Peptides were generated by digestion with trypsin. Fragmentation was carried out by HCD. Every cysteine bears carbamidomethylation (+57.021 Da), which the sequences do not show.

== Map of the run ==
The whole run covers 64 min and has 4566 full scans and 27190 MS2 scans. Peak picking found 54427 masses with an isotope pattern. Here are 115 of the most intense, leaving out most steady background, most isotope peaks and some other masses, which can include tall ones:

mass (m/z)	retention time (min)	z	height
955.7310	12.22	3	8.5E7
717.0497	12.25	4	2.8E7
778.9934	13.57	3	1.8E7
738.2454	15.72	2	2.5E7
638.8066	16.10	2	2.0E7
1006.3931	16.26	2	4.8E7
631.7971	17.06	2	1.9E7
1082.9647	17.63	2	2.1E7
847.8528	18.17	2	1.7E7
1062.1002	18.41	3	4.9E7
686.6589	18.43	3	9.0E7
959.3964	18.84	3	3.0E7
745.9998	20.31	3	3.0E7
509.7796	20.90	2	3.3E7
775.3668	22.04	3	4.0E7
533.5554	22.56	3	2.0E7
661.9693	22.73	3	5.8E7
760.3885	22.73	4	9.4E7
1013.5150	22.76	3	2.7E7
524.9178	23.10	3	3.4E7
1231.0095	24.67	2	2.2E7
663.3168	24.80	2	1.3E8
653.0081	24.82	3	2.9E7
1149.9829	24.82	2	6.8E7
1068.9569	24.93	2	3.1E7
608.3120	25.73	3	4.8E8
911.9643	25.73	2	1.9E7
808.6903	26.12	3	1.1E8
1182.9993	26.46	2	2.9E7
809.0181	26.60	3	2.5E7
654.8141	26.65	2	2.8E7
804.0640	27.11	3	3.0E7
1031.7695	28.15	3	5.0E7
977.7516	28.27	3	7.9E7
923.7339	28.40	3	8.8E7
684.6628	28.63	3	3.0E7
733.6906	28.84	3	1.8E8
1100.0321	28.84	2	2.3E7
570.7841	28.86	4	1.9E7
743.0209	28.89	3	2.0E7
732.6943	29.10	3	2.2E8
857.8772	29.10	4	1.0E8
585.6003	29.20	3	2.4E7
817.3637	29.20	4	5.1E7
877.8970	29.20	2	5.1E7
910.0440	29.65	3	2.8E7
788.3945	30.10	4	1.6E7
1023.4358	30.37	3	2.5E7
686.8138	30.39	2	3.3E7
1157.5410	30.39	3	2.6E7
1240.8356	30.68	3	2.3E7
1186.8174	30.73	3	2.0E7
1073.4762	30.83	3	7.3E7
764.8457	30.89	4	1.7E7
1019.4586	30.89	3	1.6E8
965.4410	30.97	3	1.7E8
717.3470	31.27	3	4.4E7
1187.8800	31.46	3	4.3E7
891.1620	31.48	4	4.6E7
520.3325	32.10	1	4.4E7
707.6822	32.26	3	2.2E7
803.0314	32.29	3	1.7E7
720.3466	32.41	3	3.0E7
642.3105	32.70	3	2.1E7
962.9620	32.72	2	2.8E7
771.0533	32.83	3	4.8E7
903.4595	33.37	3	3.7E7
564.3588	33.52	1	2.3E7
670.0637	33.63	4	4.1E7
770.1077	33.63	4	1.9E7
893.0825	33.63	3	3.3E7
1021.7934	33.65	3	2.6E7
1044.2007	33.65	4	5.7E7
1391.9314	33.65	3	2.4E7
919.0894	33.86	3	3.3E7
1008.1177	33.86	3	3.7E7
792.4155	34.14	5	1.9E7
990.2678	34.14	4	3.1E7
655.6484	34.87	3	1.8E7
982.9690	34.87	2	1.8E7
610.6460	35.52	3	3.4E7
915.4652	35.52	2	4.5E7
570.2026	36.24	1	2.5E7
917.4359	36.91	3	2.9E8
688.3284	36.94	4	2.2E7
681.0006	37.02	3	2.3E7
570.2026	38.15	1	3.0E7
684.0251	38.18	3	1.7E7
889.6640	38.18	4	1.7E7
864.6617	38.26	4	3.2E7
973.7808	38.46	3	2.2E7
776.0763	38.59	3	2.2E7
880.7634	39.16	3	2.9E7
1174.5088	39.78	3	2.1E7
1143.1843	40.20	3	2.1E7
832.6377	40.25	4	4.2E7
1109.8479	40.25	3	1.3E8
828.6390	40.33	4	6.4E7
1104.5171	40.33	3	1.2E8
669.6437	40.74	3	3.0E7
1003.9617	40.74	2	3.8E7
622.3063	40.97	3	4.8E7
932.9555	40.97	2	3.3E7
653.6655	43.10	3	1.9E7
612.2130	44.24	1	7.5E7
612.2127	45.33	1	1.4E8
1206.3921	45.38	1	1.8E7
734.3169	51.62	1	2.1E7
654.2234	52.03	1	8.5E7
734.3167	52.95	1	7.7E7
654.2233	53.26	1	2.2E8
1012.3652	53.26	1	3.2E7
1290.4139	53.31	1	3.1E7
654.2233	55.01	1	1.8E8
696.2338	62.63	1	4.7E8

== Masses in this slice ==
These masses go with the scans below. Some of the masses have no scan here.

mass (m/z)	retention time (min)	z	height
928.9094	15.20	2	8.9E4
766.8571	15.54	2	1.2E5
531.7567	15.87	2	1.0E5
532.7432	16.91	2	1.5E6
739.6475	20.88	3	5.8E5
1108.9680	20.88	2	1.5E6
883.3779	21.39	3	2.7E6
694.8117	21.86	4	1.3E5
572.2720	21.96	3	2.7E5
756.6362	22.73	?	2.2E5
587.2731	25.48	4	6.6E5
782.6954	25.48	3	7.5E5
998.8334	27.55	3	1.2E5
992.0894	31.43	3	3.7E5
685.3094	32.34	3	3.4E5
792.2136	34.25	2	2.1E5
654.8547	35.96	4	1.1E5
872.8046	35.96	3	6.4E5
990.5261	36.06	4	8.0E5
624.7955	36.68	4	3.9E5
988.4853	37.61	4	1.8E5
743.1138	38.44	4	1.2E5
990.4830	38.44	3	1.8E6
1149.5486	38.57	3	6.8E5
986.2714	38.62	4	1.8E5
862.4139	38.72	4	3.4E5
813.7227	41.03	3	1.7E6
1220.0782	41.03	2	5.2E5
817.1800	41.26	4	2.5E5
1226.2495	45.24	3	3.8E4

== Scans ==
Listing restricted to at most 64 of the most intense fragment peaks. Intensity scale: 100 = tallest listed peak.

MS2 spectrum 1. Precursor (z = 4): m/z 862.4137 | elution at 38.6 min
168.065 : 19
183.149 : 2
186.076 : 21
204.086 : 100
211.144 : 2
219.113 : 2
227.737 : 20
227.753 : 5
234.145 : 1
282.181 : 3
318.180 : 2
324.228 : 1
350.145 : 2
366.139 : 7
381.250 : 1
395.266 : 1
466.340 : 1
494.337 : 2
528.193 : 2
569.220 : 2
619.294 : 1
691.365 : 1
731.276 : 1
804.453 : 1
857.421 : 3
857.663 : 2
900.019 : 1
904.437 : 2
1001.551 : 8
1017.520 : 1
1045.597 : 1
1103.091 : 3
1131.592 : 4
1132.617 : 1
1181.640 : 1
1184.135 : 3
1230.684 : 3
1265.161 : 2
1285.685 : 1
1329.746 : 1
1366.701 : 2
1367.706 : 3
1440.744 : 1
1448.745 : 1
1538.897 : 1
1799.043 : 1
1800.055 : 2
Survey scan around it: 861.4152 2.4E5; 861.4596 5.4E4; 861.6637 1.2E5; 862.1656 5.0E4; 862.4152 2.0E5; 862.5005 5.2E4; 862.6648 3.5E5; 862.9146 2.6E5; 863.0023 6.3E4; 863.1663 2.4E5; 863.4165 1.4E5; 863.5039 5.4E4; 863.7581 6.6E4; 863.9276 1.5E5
What each peak is: 219.113 b2 | 318.180 b3 | 1538.897 b14 | 1181.640 b11-17 | 168.065 HexNAc-2H2O | 186.076 HexNAc-H2O | 204.086 HexNAc | 366.139 HexHexNAc | 528.193 Hex2HexNAc | 900.019 Y0^2 | 1001.551 Y1^2 | 1103.091 Y2^2 | 1184.135 Y3^2 | 1265.161 Y4^2 | 1799.043 Y0 | 1800.055 Y0+i
Call: FAVLANNNLQILNINK with an N-glycan of about 1648 Da, composition not settled
Certainty: probable
Other possibilities: none

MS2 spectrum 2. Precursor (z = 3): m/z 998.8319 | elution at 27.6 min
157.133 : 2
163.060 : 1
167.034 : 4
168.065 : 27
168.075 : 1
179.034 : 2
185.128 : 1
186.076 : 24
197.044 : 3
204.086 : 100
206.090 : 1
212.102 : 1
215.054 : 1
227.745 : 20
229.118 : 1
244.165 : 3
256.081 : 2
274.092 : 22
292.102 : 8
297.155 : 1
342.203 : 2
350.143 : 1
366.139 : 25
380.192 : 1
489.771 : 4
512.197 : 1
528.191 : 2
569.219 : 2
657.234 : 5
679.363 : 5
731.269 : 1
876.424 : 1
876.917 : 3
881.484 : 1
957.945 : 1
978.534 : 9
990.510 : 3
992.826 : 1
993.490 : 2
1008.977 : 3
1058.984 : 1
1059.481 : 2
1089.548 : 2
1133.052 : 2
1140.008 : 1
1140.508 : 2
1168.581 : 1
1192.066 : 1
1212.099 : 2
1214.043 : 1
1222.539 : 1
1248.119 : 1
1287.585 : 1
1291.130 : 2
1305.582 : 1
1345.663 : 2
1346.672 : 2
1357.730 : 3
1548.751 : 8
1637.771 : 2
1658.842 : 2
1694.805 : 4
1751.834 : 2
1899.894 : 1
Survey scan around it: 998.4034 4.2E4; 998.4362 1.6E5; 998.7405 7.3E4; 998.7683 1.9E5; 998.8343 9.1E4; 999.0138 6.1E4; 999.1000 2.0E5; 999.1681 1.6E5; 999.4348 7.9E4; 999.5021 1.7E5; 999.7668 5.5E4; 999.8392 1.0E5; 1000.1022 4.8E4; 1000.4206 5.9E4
What each peak is: 881.484 y8 | 978.534 y9 | 489.771 y9^2 | 1357.730 y13 | 679.363 y13^2 | 1089.548 y20^2 | 1133.052 y21^2 | 1168.581 y22^2 | 1212.099 y23^2 | 1291.130 y25^2 | 185.128 b2 | 1637.771 b17 | 1008.977 b21^2 | 157.133 a2 | 992.826 precursor-18^3
Call: AIASASASASGPCIHQQPPGQPPPPQLSSR
Certainty: probable
Other possibilities: none

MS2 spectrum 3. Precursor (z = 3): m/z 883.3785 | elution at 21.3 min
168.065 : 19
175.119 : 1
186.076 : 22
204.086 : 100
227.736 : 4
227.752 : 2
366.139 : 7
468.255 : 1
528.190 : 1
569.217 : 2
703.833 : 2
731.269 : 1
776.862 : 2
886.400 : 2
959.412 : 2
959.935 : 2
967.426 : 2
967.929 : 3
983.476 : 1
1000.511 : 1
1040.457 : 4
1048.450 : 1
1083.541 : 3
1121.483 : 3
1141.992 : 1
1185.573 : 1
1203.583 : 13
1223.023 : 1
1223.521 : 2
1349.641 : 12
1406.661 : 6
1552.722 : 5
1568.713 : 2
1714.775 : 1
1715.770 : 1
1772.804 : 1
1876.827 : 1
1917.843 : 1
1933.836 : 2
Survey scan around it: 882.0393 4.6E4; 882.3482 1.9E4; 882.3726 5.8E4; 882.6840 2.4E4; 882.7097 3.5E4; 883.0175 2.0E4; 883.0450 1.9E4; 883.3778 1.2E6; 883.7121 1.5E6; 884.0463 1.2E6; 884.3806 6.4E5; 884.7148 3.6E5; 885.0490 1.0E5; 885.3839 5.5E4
What each peak is: none
Call: no confident match

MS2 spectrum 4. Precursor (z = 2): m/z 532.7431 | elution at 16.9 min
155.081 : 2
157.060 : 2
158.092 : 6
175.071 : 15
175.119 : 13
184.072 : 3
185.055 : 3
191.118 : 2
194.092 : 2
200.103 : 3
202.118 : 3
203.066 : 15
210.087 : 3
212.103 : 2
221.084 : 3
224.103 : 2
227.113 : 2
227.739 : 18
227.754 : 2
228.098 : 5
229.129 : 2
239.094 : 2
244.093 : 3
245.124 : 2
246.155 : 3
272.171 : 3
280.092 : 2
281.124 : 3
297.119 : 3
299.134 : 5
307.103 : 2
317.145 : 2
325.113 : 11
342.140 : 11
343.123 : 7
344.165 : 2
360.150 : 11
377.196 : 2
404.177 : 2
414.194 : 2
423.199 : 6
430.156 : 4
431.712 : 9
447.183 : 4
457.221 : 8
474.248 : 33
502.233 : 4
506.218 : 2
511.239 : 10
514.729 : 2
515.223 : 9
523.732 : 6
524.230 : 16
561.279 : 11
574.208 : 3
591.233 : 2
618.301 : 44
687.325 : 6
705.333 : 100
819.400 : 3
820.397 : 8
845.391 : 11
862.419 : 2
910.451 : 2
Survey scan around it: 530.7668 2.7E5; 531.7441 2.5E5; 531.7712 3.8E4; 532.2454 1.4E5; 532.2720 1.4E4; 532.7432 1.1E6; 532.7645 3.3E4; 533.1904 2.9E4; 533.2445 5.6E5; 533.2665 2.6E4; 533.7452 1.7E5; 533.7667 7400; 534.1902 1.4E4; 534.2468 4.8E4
What each peak is: 175.119 y1 | 246.155 y2 | 377.196 y3 | 474.248 y4 | 561.279 y5 | 618.301 y6 | 705.333 y7 | 862.419 y8 | 431.712 y8^2 | 203.066 b2 | 360.150 b3 | 447.183 b4 | 591.233 b6 | 158.092 y1-17 | 229.129 y2-17 | 457.221 y4-17 | 687.325 y7-18 | 344.165 y7-18^2 | 845.391 y8-17 | 423.199 y8-17^2 | 185.055 b2-18 | 342.140 b3-18 | 343.123 b3-17 | 430.156 b4-17 | 244.093 b5-17^2 | 574.208 b6-17 | 175.071 a2 | 523.732 precursor-18^2 | 524.230 precursor-17^2 | 227.113 SR(cit)-18 internal | 245.124 SR(cit) internal
Call: DSR(cit)SGSPMAR
Certainty: probable
Other possibilities: none

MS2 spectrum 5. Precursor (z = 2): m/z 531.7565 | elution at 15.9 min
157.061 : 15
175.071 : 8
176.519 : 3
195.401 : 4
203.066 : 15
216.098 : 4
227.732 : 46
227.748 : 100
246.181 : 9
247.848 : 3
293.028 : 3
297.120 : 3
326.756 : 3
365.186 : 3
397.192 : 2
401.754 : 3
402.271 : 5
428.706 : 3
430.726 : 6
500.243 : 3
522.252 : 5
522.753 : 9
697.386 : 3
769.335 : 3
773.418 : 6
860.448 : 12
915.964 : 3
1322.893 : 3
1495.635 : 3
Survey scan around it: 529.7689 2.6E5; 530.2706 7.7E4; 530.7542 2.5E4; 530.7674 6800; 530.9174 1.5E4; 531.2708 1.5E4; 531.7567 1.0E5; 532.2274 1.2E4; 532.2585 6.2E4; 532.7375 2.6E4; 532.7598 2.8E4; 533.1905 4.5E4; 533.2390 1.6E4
What each peak is: 246.181 y2 | 402.271 y4 | 773.418 y7 | 860.448 y8 | 430.726 y8^2 | 203.066 b2 | 175.071 a2 | 522.753 precursor-18^2
Call: SDSNEQGVVK
Certainty: probable
Other possibilities: none

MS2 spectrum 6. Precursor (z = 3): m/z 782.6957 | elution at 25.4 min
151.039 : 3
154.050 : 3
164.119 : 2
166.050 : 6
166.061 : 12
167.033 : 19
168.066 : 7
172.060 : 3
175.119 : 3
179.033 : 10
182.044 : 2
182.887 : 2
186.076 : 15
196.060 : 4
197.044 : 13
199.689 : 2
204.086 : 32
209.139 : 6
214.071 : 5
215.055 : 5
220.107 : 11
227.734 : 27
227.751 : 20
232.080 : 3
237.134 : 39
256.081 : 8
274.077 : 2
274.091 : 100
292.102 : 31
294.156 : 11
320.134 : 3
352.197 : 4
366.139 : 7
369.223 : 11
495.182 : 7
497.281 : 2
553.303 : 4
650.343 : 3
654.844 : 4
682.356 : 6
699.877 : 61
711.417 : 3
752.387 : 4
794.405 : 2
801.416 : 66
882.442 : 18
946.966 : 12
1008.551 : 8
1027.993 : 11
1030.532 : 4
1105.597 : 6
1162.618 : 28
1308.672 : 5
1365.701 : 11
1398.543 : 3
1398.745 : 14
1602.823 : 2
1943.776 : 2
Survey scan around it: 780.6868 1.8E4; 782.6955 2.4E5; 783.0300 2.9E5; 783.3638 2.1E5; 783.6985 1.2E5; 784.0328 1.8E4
What each peak is: 175.119 y1 | 369.223 y3 | 497.281 y4 | 711.417 y6 | 1008.551 y9 | 1105.597 y10 | 553.303 y10^2 | 1162.618 y11 | 650.343 y12^2 | 237.134 b2 | 294.156 b3 | 1030.532 b10 | 352.197 y3-17 | 209.139 a2 | 168.066 HexNAc-2H2O | 186.076 HexNAc-H2O | 204.086 HexNAc | 274.091 NeuAc-H2O | 292.102 NeuAc | 366.139 HexHexNAc | 699.877 Y0^2 | 801.416 Y1^2 | 1398.745 Y0
Call: VHGPPAET(O-HexNAc1Hex1NeuAc2)LQPPR
Certainty: probable
Other possibilities: none

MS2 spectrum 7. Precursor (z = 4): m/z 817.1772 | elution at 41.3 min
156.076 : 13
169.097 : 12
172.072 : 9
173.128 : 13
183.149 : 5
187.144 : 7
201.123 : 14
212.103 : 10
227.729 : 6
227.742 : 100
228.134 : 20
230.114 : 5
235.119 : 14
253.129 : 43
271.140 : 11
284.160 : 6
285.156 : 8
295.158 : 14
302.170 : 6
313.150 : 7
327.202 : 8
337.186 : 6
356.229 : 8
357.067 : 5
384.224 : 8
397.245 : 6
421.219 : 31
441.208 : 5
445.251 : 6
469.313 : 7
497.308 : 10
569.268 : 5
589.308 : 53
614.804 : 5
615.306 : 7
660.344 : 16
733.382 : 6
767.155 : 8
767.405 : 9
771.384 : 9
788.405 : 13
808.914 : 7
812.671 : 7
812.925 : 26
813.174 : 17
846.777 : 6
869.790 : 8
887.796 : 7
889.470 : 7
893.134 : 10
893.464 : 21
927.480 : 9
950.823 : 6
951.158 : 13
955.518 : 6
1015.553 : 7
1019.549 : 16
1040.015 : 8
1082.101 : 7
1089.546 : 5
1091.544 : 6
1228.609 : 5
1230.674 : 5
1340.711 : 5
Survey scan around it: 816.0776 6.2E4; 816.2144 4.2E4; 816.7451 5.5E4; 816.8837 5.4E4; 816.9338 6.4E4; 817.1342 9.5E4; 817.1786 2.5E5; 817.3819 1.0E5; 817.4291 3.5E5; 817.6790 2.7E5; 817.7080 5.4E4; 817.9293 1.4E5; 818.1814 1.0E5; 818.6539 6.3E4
What each peak is: 445.251 y4 | 1015.553 y10 | 1230.674 y12 | 846.777 y23^3 | 889.470 y24^3 | 927.480 y25^3 | 951.158 y26^3 | 767.155 y28^4 | 201.123 b2 | 302.170 b3 | 284.160 b3-18 | 397.245 b4-18 | 173.128 a2 | 812.671 precursor-18^4 | 812.925 precursor-17^4 | 767.405 y28^4+i | 813.174 precursor-17^4+i
Call: SITIANQTN(deam)CPLYVTKVMSKSAAEVIAQAR
Certainty: unlikely
Other possibilities: SITIAN(deam)QTNCPLYVTKVMSKSAAEVIAQAR (unlikely)
The peaks do not settle the modification site.

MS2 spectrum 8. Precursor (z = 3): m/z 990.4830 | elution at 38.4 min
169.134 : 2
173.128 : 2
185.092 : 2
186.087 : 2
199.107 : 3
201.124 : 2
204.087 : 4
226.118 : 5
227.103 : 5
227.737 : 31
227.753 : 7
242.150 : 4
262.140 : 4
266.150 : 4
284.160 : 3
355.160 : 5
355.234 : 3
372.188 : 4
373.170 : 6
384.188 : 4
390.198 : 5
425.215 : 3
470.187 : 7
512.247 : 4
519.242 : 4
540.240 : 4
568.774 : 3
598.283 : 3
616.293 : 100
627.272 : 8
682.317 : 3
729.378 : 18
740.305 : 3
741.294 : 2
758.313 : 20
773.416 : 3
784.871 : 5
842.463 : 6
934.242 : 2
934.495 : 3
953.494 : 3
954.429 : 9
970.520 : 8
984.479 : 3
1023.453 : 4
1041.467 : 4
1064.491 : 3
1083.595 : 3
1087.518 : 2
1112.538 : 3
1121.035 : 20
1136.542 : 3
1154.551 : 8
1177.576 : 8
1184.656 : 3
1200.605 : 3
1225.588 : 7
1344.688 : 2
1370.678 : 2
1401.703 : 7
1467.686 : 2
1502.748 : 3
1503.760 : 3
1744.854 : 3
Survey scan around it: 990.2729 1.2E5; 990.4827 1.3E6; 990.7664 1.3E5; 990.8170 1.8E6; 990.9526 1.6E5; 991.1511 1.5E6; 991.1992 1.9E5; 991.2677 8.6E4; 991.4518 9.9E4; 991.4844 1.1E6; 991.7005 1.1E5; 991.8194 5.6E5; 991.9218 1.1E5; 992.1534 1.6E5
What each peak is: 262.140 y2 | 390.198 y3 | 519.242 y4 | 616.293 y5 | 729.378 y6 | 842.463 y7 | 970.520 y8 | 1083.595 y9 | 1184.656 y10 | 1344.688 y11 | 1401.703 y12 | 1502.748 y13 | 1744.854 y16 | 185.092 b2 | 384.188 b4 | 512.247 b5 | 627.272 b6 | 758.313 b7 | 954.429 b9 | 1041.467 b10 | 1154.551 b11 | 1225.588 b12 | 1467.686 b15 | 372.188 y3-18 | 373.170 y3-17 | 598.283 y5-18 | 953.494 y8-17 | 740.305 b7-18 | 741.294 b7-17 | 1023.453 b10-18 | 1136.542 b11-18 | 984.479 precursor-18^3 | 173.128 SI-28 internal | 186.087 GQ internal | 199.107 PE-28 internal | 201.124 SI internal | 226.118 PQ internal | 227.103 PE internal | 242.150 IQ internal | 266.150 PVS-18 internal | 284.160 PVS internal | 355.160 PEQ internal | 355.234 IQL internal | 425.215 PQAQ internal | 470.187 PEQD internal | 540.240 PQAQD internal | 1503.760 y13+i
Call: SPQAQDMPVSIAGGQTGCTIQLLPEQDK
Certainty: confident
Other possibilities: none

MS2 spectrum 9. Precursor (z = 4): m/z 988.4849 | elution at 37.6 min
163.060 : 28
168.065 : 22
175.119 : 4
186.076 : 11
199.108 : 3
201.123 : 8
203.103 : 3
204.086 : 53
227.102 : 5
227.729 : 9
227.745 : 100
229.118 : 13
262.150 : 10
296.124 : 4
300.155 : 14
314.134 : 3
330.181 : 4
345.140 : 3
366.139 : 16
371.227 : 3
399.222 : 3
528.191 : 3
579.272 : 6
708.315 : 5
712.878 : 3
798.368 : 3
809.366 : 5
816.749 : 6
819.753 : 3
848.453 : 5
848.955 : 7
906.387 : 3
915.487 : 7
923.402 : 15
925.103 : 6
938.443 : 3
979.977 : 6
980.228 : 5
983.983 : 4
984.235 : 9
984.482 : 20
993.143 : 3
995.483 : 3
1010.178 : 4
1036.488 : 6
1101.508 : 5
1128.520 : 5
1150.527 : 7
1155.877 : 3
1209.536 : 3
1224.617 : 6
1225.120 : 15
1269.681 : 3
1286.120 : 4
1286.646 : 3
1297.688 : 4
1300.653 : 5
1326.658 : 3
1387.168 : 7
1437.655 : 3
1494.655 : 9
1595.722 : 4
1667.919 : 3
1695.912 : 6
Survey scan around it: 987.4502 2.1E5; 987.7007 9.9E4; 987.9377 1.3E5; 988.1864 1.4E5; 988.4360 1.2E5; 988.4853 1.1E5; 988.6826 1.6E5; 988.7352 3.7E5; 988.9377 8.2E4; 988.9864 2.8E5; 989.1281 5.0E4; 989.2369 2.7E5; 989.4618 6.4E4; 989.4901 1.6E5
What each peak is: 175.119 y1 | 262.150 y2 | 579.272 y5 | 708.315 y6 | 809.366 y7 | 923.402 y8 | 1036.488 y9 | 1150.527 y10 | 1437.655 y13 | 1494.655 y14 | 1595.722 y15 | 798.368 y15^2 | 1128.520 y21^2 | 1155.877 y33^3 | 229.118 b2 | 300.155 b3 | 399.222 b4 | 915.487 b9 | 712.878 b14^2 | 1695.912 b17 | 848.453 b17^2 | 906.387 y8-17 | 201.123 a2 | 371.227 a4 | 983.983 precursor-18^4 | 984.235 precursor-17^4 | 296.124 PES-18 internal | 314.134 PES internal | 345.140 TEN internal | 848.955 b17^2+i | 984.482 precursor-17^4+i
Call: VEAVSSSVRPGNLQTGLPESFSLTGGTENLNTETTDSR
Certainty: probable
Other possibilities: none

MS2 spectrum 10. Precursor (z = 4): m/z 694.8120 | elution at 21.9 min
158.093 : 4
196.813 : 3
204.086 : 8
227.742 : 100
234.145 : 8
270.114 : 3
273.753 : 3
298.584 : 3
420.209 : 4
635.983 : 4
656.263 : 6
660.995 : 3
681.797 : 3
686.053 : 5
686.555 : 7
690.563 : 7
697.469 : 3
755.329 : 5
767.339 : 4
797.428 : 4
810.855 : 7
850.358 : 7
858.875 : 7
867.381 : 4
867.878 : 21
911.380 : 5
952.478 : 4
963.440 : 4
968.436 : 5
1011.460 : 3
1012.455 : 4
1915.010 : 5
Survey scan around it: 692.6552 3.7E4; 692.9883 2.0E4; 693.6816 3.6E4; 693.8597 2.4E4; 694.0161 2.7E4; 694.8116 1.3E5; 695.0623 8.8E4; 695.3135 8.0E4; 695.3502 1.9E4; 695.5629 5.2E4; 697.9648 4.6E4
What each peak is: 234.145 y2 | 420.209 y4 | 850.358 y9 | 963.440 y10 | 767.339 y16^2 | 810.855 y17^2 | 867.878 y18^2 | 1011.460 y21^2 | 656.263 b6 | 755.329 b7 | 858.875 y18-18^2 | 911.380 b9-18 | 690.563 precursor-17^4
Call: QHSSESVSSINSATSHSSIGSGNDADSK
Certainty: probable
Other possibilities: none

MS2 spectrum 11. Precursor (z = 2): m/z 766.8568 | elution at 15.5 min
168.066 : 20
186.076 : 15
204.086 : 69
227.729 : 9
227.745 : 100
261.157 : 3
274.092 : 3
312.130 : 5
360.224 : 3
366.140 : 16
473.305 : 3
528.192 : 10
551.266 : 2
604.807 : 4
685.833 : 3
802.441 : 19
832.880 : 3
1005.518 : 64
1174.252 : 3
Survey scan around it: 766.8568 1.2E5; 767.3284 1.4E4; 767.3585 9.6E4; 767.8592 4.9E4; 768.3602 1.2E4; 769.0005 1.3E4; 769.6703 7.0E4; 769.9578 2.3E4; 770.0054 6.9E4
What each peak is: 261.157 y2 | 360.224 y3 | 473.305 y4 | 312.130 b3-18 | 168.066 HexNAc-2H2O | 186.076 HexNAc-H2O | 204.086 HexNAc | 366.140 HexHexNAc | 528.192 Hex2HexNAc | 604.807 Y2^2 | 685.833 Y3^2 | 802.441 Y0 | 1005.518 Y1
Call: N(HexNAc2Hex2)NTIVNK
Certainty: probable
Other possibilities: none

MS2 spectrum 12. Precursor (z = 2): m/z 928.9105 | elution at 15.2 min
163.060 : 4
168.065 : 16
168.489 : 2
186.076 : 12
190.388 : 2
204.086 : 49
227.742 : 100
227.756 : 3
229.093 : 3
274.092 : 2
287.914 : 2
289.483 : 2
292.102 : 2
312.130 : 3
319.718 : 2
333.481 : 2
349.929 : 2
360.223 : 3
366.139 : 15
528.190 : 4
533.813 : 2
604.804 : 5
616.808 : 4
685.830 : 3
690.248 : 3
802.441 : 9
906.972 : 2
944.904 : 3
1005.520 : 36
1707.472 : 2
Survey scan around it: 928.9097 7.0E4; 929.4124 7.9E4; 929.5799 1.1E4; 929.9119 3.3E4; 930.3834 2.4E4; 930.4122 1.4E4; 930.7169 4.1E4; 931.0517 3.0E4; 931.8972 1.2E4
What each peak is: 360.223 y3 | 229.093 b2 | 312.130 b3-18 | 168.065 HexNAc-2H2O | 186.076 HexNAc-H2O | 204.086 HexNAc | 366.139 HexHexNAc | 528.190 Hex2HexNAc | 604.804 Y2^2 | 685.830 Y3^2 | 802.441 Y0 | 1005.520 Y1
Call: NNTIVNK with an N-glycan of about 1054 Da, composition not settled
Certainty: probable
Other possibilities: none

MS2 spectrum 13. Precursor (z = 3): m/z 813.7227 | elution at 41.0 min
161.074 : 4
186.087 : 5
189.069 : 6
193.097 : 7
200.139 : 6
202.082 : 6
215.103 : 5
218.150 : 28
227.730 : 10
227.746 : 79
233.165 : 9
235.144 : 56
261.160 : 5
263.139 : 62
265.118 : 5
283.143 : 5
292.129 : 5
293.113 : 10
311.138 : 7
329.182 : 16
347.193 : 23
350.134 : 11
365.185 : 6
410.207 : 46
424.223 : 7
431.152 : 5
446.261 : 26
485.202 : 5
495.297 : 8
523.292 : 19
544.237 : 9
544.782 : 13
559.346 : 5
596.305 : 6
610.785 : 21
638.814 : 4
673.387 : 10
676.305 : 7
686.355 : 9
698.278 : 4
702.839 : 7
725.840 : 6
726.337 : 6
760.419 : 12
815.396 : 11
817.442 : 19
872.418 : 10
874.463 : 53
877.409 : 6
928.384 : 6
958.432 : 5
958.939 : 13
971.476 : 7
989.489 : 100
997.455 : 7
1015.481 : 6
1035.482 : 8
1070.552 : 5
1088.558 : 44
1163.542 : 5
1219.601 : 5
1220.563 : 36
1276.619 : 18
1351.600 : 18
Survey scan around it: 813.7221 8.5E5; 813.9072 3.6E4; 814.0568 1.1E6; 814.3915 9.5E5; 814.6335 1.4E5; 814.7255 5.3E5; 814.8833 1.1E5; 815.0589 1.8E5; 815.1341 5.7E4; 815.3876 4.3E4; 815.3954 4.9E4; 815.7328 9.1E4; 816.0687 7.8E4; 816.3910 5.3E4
What each peak is: 218.150 y2 | 347.193 y3 | 446.261 y4 | 559.346 y5 | 673.387 y6 | 760.419 y7 | 817.442 y8 | 874.463 y9 | 989.489 y10 | 1088.558 y11 | 544.782 y11^2 | 1219.601 y12 | 1276.619 y13 | 638.814 y13^2 | 702.839 y14^2 | 877.409 y17^2 | 958.939 y18^2 | 1015.481 y19^2 | 263.139 b2 | 410.207 b3 | 523.292 b4 | 686.355 b5 | 815.396 b6 | 872.418 b7 | 1035.482 b8 | 1163.542 b9 | 1220.563 b10 | 1351.600 b11 | 200.139 y2-18 | 329.182 y3-18 | 971.476 y10-18 | 1070.552 y11-18 | 235.144 a2 | 495.297 a4 | 161.074 GM-28 internal | 186.087 QG internal | 189.069 GM internal | 202.082 SN internal | 215.103 VD internal | 233.165 FI-28 internal | 261.160 FI internal | 265.118 YE-28 internal | 283.143 YF-28 internal | 292.129 YQ internal | 293.113 YE internal | 311.138 YF internal | 350.134 YEG internal | 424.223 YFI internal
Call: VYFIYEGYQGMVDGGSNIVEAK
Certainty: confident
Other possibilities: none

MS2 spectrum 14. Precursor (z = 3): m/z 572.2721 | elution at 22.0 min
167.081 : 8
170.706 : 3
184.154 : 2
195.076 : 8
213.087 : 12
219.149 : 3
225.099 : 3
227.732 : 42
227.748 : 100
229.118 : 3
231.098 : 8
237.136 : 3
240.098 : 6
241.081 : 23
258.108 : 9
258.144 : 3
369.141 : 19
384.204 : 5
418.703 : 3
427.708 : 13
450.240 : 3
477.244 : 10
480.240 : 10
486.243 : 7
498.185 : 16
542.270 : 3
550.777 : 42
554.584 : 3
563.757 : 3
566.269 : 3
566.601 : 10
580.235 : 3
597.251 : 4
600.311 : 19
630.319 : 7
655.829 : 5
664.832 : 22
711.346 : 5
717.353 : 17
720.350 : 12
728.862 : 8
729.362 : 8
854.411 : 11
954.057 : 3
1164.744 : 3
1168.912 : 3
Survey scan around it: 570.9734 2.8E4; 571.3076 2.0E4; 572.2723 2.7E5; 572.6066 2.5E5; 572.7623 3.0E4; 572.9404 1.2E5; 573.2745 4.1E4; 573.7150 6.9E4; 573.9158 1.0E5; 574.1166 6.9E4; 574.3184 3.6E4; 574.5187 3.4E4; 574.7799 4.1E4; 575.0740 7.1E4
What each peak is: 630.319 y6 | 717.353 y7 | 854.411 y8 | 427.708 y8^2 | 477.244 y9^2 | 550.777 y10^2 | 600.311 y11^2 | 664.832 y12^2 | 728.862 y13^2 | 486.243 y13^3 | 258.144 y2-17 | 418.703 y8-18^2 | 655.829 y12-18^2 | 720.350 y13-17^2 | 241.081 b2-18 | 369.141 b3-18 | 498.185 b4-18 | 597.251 b5-18 | 231.098 a2 | 566.269 precursor-18^3 | 566.601 precursor-17^3 | 225.099 HS internal | 229.118 EV internal | 237.136 VH internal | 240.098 EQ-18 internal | 258.108 EQ internal | 384.204 FVH internal | 729.362 y13^2+i
Call: EEQEVFVHSGPNSQK
Certainty: confident
Other possibilities: none

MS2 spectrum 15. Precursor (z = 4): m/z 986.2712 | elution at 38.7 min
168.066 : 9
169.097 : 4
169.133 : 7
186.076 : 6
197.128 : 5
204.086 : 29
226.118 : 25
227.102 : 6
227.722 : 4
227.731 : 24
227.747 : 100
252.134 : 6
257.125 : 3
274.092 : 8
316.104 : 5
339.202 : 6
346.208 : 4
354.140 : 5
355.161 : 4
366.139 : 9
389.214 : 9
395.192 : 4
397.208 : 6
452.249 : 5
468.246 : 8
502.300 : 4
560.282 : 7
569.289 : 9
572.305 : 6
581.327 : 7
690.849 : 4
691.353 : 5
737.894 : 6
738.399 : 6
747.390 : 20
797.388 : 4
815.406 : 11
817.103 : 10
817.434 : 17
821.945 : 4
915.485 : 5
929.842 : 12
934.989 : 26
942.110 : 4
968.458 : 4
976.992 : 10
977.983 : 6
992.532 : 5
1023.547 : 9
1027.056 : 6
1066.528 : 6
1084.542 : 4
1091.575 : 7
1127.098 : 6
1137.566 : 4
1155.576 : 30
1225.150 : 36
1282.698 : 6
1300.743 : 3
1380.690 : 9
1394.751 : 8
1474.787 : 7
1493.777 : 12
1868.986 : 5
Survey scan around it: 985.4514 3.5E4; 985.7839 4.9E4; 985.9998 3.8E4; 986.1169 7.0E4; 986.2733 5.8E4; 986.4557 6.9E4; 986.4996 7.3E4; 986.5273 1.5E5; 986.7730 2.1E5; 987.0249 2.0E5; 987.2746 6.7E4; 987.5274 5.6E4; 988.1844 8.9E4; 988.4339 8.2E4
What each peak is: 346.208 y3 | 572.305 y5 | 1023.547 y10 | 1474.787 y14 | 737.894 y14^2 | 821.945 y16^2 | 1868.986 y18 | 934.989 y18^2 | 1027.056 y20^2 | 1091.575 y21^2 | 1127.098 y22^2 | 1225.150 y24^2 | 817.103 y24^3 | 929.842 y27^3 | 560.282 b5 | 815.406 b8 | 1084.542 b11 | 1155.576 b12 | 1380.690 b14 | 690.849 b14^2 | 1493.777 b15 | 747.390 b15^2 | 797.388 b8-18 | 1066.528 b11-18 | 1137.566 b12-18 | 569.289 b12-18^2 | 169.097 PA internal | 169.133 PV-28 internal | 197.128 PV internal | 226.118 PQ internal | 227.102 PE internal | 339.202 PQL internal | 355.161 PEQ internal | 395.192 PEPA internal | 397.208 PVAE internal | 452.249 PPKE internal | 468.246 LPEQ internal | 581.327 PVAEAL internal | 691.353 b14^2+i | 738.399 y14^2+i | 817.434 y24^3+i
Call: (pyro)-QPTLHGPTPATAPQLPVAEALPEPAPPKEPSGPLPEQAK
Certainty: probable
Other possibilities: none

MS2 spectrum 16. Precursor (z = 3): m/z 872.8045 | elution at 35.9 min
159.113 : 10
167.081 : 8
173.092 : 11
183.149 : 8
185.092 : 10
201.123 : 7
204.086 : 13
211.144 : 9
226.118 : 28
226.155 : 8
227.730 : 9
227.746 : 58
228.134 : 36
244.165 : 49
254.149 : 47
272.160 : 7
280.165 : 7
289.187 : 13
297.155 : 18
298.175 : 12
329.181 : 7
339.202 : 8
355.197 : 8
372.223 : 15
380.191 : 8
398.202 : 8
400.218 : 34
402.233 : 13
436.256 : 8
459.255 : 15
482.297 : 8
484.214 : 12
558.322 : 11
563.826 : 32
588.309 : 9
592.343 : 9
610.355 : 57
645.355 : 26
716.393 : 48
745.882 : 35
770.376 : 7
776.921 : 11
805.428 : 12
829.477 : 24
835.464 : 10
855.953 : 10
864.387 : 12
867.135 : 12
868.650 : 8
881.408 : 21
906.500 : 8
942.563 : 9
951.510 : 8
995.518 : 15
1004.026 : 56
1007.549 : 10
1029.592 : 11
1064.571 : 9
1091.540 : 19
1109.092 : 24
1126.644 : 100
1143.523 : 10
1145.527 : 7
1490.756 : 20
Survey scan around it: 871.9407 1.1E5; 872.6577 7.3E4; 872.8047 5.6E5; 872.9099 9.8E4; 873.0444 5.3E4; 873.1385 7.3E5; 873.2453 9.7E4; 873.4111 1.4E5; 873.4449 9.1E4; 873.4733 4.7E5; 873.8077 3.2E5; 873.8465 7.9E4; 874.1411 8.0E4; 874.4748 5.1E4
What each peak is: 244.165 y2 | 372.223 y3 | 459.255 y4 | 558.322 y5 | 645.355 y6 | 716.393 y7 | 829.477 y8 | 942.563 y9 | 1029.592 y10 | 1126.644 y11 | 563.826 y11^2 | 776.921 y15^2 | 805.428 y16^2 | 855.953 y17^2 | 1004.026 y20^2 | 1109.092 y22^2 | 173.092 b2 | 272.160 b3 | 400.218 b4 | 610.355 b6 | 835.464 b8 | 906.500 b9 | 1007.549 b10 | 1064.571 b11 | 1490.756 b15 | 226.155 y2-18 | 355.197 y3-17 | 995.518 y20-17^2 | 254.149 b3-18 | 592.343 b6-18 | 867.135 precursor-17^3 | 167.081 PS-18 internal | 183.149 PL-28 internal | 185.092 PS internal | 201.123 TV internal | 211.144 PL internal | 226.118 QP internal | 228.134 VQ internal | 280.165 PSL-18 internal | 297.155 PQA internal | 298.175 PSL internal | 329.181 TVQ internal | 339.202 QPL internal | 398.202 PQAT internal | 436.256 QPLP internal | 482.297 PSLLA internal
Call: ATVQPLPQATGPSNQPSLLASVSQPK
Certainty: confident
Other possibilities: none

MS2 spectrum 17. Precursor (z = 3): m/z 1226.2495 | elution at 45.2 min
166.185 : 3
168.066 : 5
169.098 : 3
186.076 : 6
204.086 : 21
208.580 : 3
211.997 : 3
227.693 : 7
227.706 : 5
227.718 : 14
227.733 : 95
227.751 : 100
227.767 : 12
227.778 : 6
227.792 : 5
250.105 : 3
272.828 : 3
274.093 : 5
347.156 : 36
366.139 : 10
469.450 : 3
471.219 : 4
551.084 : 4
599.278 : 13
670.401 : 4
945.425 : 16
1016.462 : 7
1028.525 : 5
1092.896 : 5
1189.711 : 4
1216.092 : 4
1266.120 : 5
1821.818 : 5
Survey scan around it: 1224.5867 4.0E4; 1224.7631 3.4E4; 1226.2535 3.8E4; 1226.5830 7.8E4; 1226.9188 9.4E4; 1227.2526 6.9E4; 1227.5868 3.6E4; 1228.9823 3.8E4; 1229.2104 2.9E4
What each peak is: 250.105 y3 | 347.156 y4 | 945.425 y10 | 1016.462 y11 | 1821.818 b18
Call: TEAGATSVLTQMADQSTEPALSQIVMAPSSQAQPSGS
Certainty: possible
Other possibilities: none

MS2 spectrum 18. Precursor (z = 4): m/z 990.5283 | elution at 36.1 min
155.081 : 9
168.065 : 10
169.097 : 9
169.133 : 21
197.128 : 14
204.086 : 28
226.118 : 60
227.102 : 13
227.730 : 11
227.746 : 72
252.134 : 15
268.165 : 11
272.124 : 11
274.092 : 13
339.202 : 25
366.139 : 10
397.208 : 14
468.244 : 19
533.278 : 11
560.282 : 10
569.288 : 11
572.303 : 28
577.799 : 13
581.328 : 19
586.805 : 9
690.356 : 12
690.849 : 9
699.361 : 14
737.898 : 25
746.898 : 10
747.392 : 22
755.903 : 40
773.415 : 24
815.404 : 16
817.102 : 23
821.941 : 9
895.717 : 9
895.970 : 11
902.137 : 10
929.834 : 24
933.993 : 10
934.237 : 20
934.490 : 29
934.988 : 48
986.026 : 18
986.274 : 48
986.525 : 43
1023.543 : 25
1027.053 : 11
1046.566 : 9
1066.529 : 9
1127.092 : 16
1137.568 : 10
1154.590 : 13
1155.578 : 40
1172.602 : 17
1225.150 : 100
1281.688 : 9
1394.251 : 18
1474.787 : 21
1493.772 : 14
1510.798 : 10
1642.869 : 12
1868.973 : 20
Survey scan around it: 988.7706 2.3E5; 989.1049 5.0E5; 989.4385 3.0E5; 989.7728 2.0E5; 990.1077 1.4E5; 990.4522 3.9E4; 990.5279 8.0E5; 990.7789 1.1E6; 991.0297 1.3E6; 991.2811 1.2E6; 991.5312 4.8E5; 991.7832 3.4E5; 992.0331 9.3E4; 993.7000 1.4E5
Relative to scan 15, the neutral mass is about 17.03 Da heavier. Shared peaks include that scan's y16^2, y18, y18^2, y20^2, y22^2, y24^2, y24^3 and y27^3. Moved by the same mass, divided by the ion's charge: that scan's b12 to 1172.602, b14^2 to 699.361, b15 to 1510.798, b15^2 to 755.903.
What each peak is: 572.303 y5 | 1023.543 y10 | 1474.787 y14 | 737.898 y14^2 | 773.415 y15^2 | 1642.869 y16 | 821.941 y16^2 | 1868.973 y18 | 934.988 y18^2 | 1027.053 y20^2 | 1127.092 y22^2 | 1225.150 y24^2 | 817.102 y24^3 | 1281.688 y25^2 | 1394.251 y27^2 | 929.834 y27^3 | 226.118 b2 | 1172.602 b12 | 586.805 b12^2 | 699.361 b14^2 | 1510.798 b15 | 755.903 b15^2 | 560.282 b5-17 | 815.404 b8-17 | 1154.590 b12-18 | 1155.578 b12-17 | 577.799 b12-18^2 | 690.356 b14-18^2 | 690.849 b14-17^2 | 1493.772 b15-17 | 746.898 b15-18^2 | 747.392 b15-17^2 | 986.026 precursor-18^4 | 986.274 precursor-17^4 | 155.081 GP internal | 169.097 PA internal | 169.133 PV-28 internal | 197.128 PV internal | 227.102 PE internal | 268.165 PVA internal | 272.124 AEA internal | 339.202 PQL internal | 397.208 PVAE internal | 468.244 LPEQ internal | 581.328 PVAEAL internal | 986.525 precursor-17^4+i
Call: QPTLHGPTPATAPQLPVAEALPEPAPPKEPSGPLPEQAK
Certainty: probable
Other possibilities: none

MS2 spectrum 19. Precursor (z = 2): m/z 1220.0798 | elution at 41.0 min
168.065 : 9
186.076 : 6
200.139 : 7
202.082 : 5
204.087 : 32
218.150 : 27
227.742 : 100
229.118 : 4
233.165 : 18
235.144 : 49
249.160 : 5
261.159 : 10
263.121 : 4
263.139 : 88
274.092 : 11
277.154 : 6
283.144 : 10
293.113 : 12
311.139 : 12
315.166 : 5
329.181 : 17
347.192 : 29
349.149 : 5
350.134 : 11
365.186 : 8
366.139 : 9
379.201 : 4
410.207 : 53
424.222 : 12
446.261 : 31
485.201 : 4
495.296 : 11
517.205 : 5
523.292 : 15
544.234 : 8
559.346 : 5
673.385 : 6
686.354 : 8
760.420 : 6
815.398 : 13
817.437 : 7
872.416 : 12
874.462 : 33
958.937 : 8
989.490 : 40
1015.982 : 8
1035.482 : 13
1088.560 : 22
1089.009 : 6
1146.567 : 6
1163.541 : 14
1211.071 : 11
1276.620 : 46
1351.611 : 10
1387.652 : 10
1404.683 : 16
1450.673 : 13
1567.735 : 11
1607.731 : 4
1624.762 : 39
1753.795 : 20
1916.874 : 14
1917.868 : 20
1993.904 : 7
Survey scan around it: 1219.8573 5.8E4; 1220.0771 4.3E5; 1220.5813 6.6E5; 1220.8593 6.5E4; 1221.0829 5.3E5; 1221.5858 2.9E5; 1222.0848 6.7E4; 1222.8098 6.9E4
Same neutral mass as scan 13, in a different charge state and at about the same time. The peaks in common include scan 13's y6, y7, y8, y9, y10, y11, y13 and y18^2.
What each peak is: 218.150 y2 | 347.192 y3 | 446.261 y4 | 559.346 y5 | 673.385 y6 | 760.420 y7 | 817.437 y8 | 874.462 y9 | 989.490 y10 | 1088.560 y11 | 1276.620 y13 | 1404.683 y14 | 1567.735 y15 | 1624.762 y16 | 1753.795 y17 | 1916.874 y18 | 958.937 y18^2 | 1089.009 y20^2 | 263.139 b2 | 410.207 b3 | 523.292 b4 | 686.354 b5 | 815.398 b6 | 872.416 b7 | 1035.482 b8 | 1163.541 b9 | 1351.611 b11 | 1450.673 b12 | 1993.904 b18 | 200.139 y2-18 | 329.181 y3-18 | 1387.652 y14-17 | 1607.731 y16-17 | 235.144 a2 | 495.296 a4 | 1211.071 precursor-18^2 | 202.082 SN internal | 229.118 VE internal | 233.165 FI-28 internal | 249.160 IY-28 internal | 261.159 FI internal | 277.154 IY internal | 283.144 YF-28 internal | 293.113 YE internal | 311.139 YF internal | 315.166 SNI internal | 349.149 GYQ internal | 350.134 YEG internal | 424.222 YFI internal | 1917.868 y18+i
Call: VYFIYEGYQGMVDGGSNIVEAK
Certainty: confident
Other possibilities: none

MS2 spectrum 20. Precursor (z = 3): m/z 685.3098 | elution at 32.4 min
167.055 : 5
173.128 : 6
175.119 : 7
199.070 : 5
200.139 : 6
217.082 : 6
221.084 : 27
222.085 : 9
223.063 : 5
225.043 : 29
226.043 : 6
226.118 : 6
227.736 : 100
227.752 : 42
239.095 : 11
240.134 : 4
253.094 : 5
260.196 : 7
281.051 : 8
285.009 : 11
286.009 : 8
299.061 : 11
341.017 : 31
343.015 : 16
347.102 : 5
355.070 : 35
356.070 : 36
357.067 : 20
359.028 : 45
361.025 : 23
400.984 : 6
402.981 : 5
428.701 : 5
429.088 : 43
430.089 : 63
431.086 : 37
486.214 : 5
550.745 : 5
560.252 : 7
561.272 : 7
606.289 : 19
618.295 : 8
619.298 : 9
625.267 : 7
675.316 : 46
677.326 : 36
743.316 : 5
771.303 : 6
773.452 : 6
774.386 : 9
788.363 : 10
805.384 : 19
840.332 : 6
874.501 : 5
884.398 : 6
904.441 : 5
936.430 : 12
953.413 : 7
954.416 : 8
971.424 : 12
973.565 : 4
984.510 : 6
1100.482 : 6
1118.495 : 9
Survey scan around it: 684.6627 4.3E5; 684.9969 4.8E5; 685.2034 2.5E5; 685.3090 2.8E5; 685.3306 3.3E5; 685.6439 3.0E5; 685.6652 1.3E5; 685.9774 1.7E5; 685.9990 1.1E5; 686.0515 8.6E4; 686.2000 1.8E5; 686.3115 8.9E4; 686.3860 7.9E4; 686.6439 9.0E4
What each peak is: 260.196 y2 | 606.289 y5 | 677.326 y6 | 805.384 y7 | 936.430 y8 | 771.303 b7 | 884.398 b8 | 971.424 b9 | 486.214 b9^2 | 1118.495 b10 | 625.267 b11^2 | 954.416 b17^2 | 788.363 y7-17 | 953.413 b9-18 | 1100.482 b10-18 | 550.745 b10-18^2 | 173.128 a2 | 743.316 a7
Call: ISSAHDCISFMQAGCELK
Certainty: confident
Other possibilities: none
Probably mixed in: QTTAAAAATFSEQVGGGSGGAGR/3 at m/z 684.66, with 175.119 y1 | 561.272 y7 | 618.295 y8 | 675.316 y9 | 774.386 y10

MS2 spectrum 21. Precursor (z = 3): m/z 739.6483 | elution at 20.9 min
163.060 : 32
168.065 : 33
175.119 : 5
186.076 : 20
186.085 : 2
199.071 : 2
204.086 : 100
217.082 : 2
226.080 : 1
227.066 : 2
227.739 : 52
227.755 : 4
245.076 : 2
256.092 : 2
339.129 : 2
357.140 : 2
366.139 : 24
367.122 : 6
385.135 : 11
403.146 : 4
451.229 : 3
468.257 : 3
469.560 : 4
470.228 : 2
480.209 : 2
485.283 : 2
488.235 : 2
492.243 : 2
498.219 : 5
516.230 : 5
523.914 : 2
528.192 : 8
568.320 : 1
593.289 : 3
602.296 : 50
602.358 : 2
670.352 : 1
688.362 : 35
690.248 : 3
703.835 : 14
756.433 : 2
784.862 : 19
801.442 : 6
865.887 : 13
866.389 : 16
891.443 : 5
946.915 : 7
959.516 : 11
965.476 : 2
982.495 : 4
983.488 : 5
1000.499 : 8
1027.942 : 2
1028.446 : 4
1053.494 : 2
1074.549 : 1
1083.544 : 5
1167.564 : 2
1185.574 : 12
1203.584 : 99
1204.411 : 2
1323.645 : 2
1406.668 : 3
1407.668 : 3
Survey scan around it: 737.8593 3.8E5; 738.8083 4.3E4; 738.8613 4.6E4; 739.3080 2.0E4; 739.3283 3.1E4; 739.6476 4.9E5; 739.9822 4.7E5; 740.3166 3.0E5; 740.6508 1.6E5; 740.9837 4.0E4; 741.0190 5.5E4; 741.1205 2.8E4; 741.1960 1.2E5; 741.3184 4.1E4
What each peak is: 175.119 y1 | 485.283 y4 | 756.433 y7 | 245.076 b2 | 403.146 b4 | 516.230 b5 | 468.257 y4-17 | 227.066 b2-18 | 385.135 b4-18 | 498.219 b5-18 | 217.082 a2 | 488.235 a5 | 168.065 HexNAc-2H2O | 186.076 HexNAc-H2O | 204.086 HexNAc | 366.139 HexHexNAc | 469.560 Y2^3 | 528.192 Hex2HexNAc | 602.296 Y1^2 | 703.835 Y2^2 | 784.862 Y3^2 | 865.887 Y4^2 | 946.915 Y5^2 | 1000.499 Y0 | 1203.584 Y1 | 1406.668 Y2 | 866.389 Y4^2+i | 1407.668 Y2+i
Call: EDGTLPVN(HexNAc2Hex5)R
Certainty: probable
Other possibilities: none

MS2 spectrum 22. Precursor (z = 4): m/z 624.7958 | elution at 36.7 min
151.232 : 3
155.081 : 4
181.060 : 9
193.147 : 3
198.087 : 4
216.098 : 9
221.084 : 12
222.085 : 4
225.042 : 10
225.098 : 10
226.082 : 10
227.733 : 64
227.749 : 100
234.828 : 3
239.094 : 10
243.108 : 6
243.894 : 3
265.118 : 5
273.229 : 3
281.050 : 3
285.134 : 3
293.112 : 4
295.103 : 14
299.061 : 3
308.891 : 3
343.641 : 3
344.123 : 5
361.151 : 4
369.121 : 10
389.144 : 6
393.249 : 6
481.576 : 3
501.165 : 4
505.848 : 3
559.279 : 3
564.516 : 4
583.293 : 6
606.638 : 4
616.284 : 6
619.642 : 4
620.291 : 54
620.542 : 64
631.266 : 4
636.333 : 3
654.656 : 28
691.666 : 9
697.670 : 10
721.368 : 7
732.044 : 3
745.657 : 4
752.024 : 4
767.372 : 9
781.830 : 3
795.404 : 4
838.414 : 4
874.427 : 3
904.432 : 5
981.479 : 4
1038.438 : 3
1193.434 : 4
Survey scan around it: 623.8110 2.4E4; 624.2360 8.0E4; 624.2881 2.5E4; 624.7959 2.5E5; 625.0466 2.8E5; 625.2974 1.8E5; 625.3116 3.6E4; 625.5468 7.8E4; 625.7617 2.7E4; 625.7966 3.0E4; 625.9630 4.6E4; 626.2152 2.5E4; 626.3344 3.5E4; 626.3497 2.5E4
What each peak is: 393.249 y3 | 636.333 y5 | 767.372 y6 | 904.432 y7 | 721.368 y12^2 | 838.414 y14^2 | 559.279 y14^3 | 606.638 y16^3 | 981.479 y18^2 | 654.656 y18^3 | 697.670 y19^3 | 752.024 y20^3 | 243.108 b2 | 225.098 b2-18 | 226.082 b2-17 | 389.144 b3-17 | 631.266 b12-18^2 | 620.291 precursor-18^4 | 620.542 precursor-17^4 | 198.087 SGA-18 internal | 216.098 SGA internal | 265.118 YE-28 internal | 285.134 FH internal | 293.112 YE internal
Call: QNYESGAASFHSLSLHMQDFVK
Certainty: probable
Other possibilities: none

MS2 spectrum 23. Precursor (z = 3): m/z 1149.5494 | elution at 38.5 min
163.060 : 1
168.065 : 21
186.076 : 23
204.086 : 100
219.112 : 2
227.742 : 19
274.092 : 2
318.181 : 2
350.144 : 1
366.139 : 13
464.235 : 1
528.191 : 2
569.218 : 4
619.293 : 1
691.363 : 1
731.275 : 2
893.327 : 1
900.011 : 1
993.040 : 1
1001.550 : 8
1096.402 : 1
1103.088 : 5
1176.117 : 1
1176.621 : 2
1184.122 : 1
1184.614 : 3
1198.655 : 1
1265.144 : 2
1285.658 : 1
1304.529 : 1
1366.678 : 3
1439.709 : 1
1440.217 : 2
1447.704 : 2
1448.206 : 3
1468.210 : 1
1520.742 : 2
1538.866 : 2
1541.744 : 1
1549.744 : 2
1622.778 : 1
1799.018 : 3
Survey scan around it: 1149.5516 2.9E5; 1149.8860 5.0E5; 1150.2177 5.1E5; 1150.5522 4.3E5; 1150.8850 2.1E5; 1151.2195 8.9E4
What each peak is: 219.112 b2 | 318.181 b3 | 1198.655 b11 | 1538.866 b14 | 168.065 HexNAc-2H2O | 186.076 HexNAc-H2O | 204.086 HexNAc | 366.139 HexHexNAc | 528.191 Hex2HexNAc | 900.011 Y0^2 | 1001.550 Y1^2 | 1103.088 Y2^2 | 1176.117 Y2+Fuc^2 | 1184.122 Y3^2 | 1265.144 Y4^2 | 1799.018 Y0 | 1176.621 Y2+Fuc^2+i | 1184.614 Y3^2+i
Call: FAVLANNNLQILNINK plus an N-glycan near 1648 Da; its composition is open
Certainty: probable
Other possibilities: none

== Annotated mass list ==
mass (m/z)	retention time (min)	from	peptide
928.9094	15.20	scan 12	NNTIVNK with an N-glycan of about 1054 Da, composition not settled
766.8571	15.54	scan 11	N(HexNAc2Hex2)NTIVNK
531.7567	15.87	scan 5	SDSNEQGVVK
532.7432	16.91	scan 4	DSR(cit)SGSPMAR
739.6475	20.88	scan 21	EDGTLPVN(HexNAc2Hex5)R
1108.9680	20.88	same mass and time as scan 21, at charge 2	EDGTLPVN(HexNAc2Hex5)R
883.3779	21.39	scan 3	no label
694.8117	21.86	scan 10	QHSSESVSSINSATSHSSIGSGNDADSK
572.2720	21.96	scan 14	EEQEVFVHSGPNSQK
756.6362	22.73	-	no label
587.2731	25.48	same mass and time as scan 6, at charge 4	VHGPPAET(O-HexNAc1Hex1NeuAc2)LQPPR
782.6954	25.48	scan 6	VHGPPAET(O-HexNAc1Hex1NeuAc2)LQPPR
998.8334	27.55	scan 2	AIASASASASGPCIHQQPPGQPPPPQLSSR
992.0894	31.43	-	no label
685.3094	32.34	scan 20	ISSAHDCISFMQAGCELK
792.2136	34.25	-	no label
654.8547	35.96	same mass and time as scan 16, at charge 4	ATVQPLPQATGPSNQPSLLASVSQPK
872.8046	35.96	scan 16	ATVQPLPQATGPSNQPSLLASVSQPK
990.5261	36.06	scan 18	QPTLHGPTPATAPQLPVAEALPEPAPPKEPSGPLPEQAK
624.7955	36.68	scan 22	QNYESGAASFHSLSLHMQDFVK
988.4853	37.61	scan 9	VEAVSSSVRPGNLQTGLPESFSLTGGTENLNTETTDSR
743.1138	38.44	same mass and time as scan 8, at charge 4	SPQAQDMPVSIAGGQTGCTIQLLPEQDK
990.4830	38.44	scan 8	SPQAQDMPVSIAGGQTGCTIQLLPEQDK
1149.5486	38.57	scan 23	FAVLANNNLQILNINK carrying about 1648 Da of N-glycan of unsettled composition
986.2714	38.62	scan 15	(pyro)-QPTLHGPTPATAPQLPVAEALPEPAPPKEPSGPLPEQAK
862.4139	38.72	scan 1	FAVLANNNLQILNINK with an N-glycan of about 1648 Da, composition not settled
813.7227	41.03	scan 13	VYFIYEGYQGMVDGGSNIVEAK
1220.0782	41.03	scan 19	VYFIYEGYQGMVDGGSNIVEAK
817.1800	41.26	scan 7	SITIANQTN(deam)CPLYVTKVMSKSAAEVIAQAR (only a guess)
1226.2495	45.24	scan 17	TEAGATSVLTQMADQSTEPALSQIVMAPSSQAQPSGS (uncertain)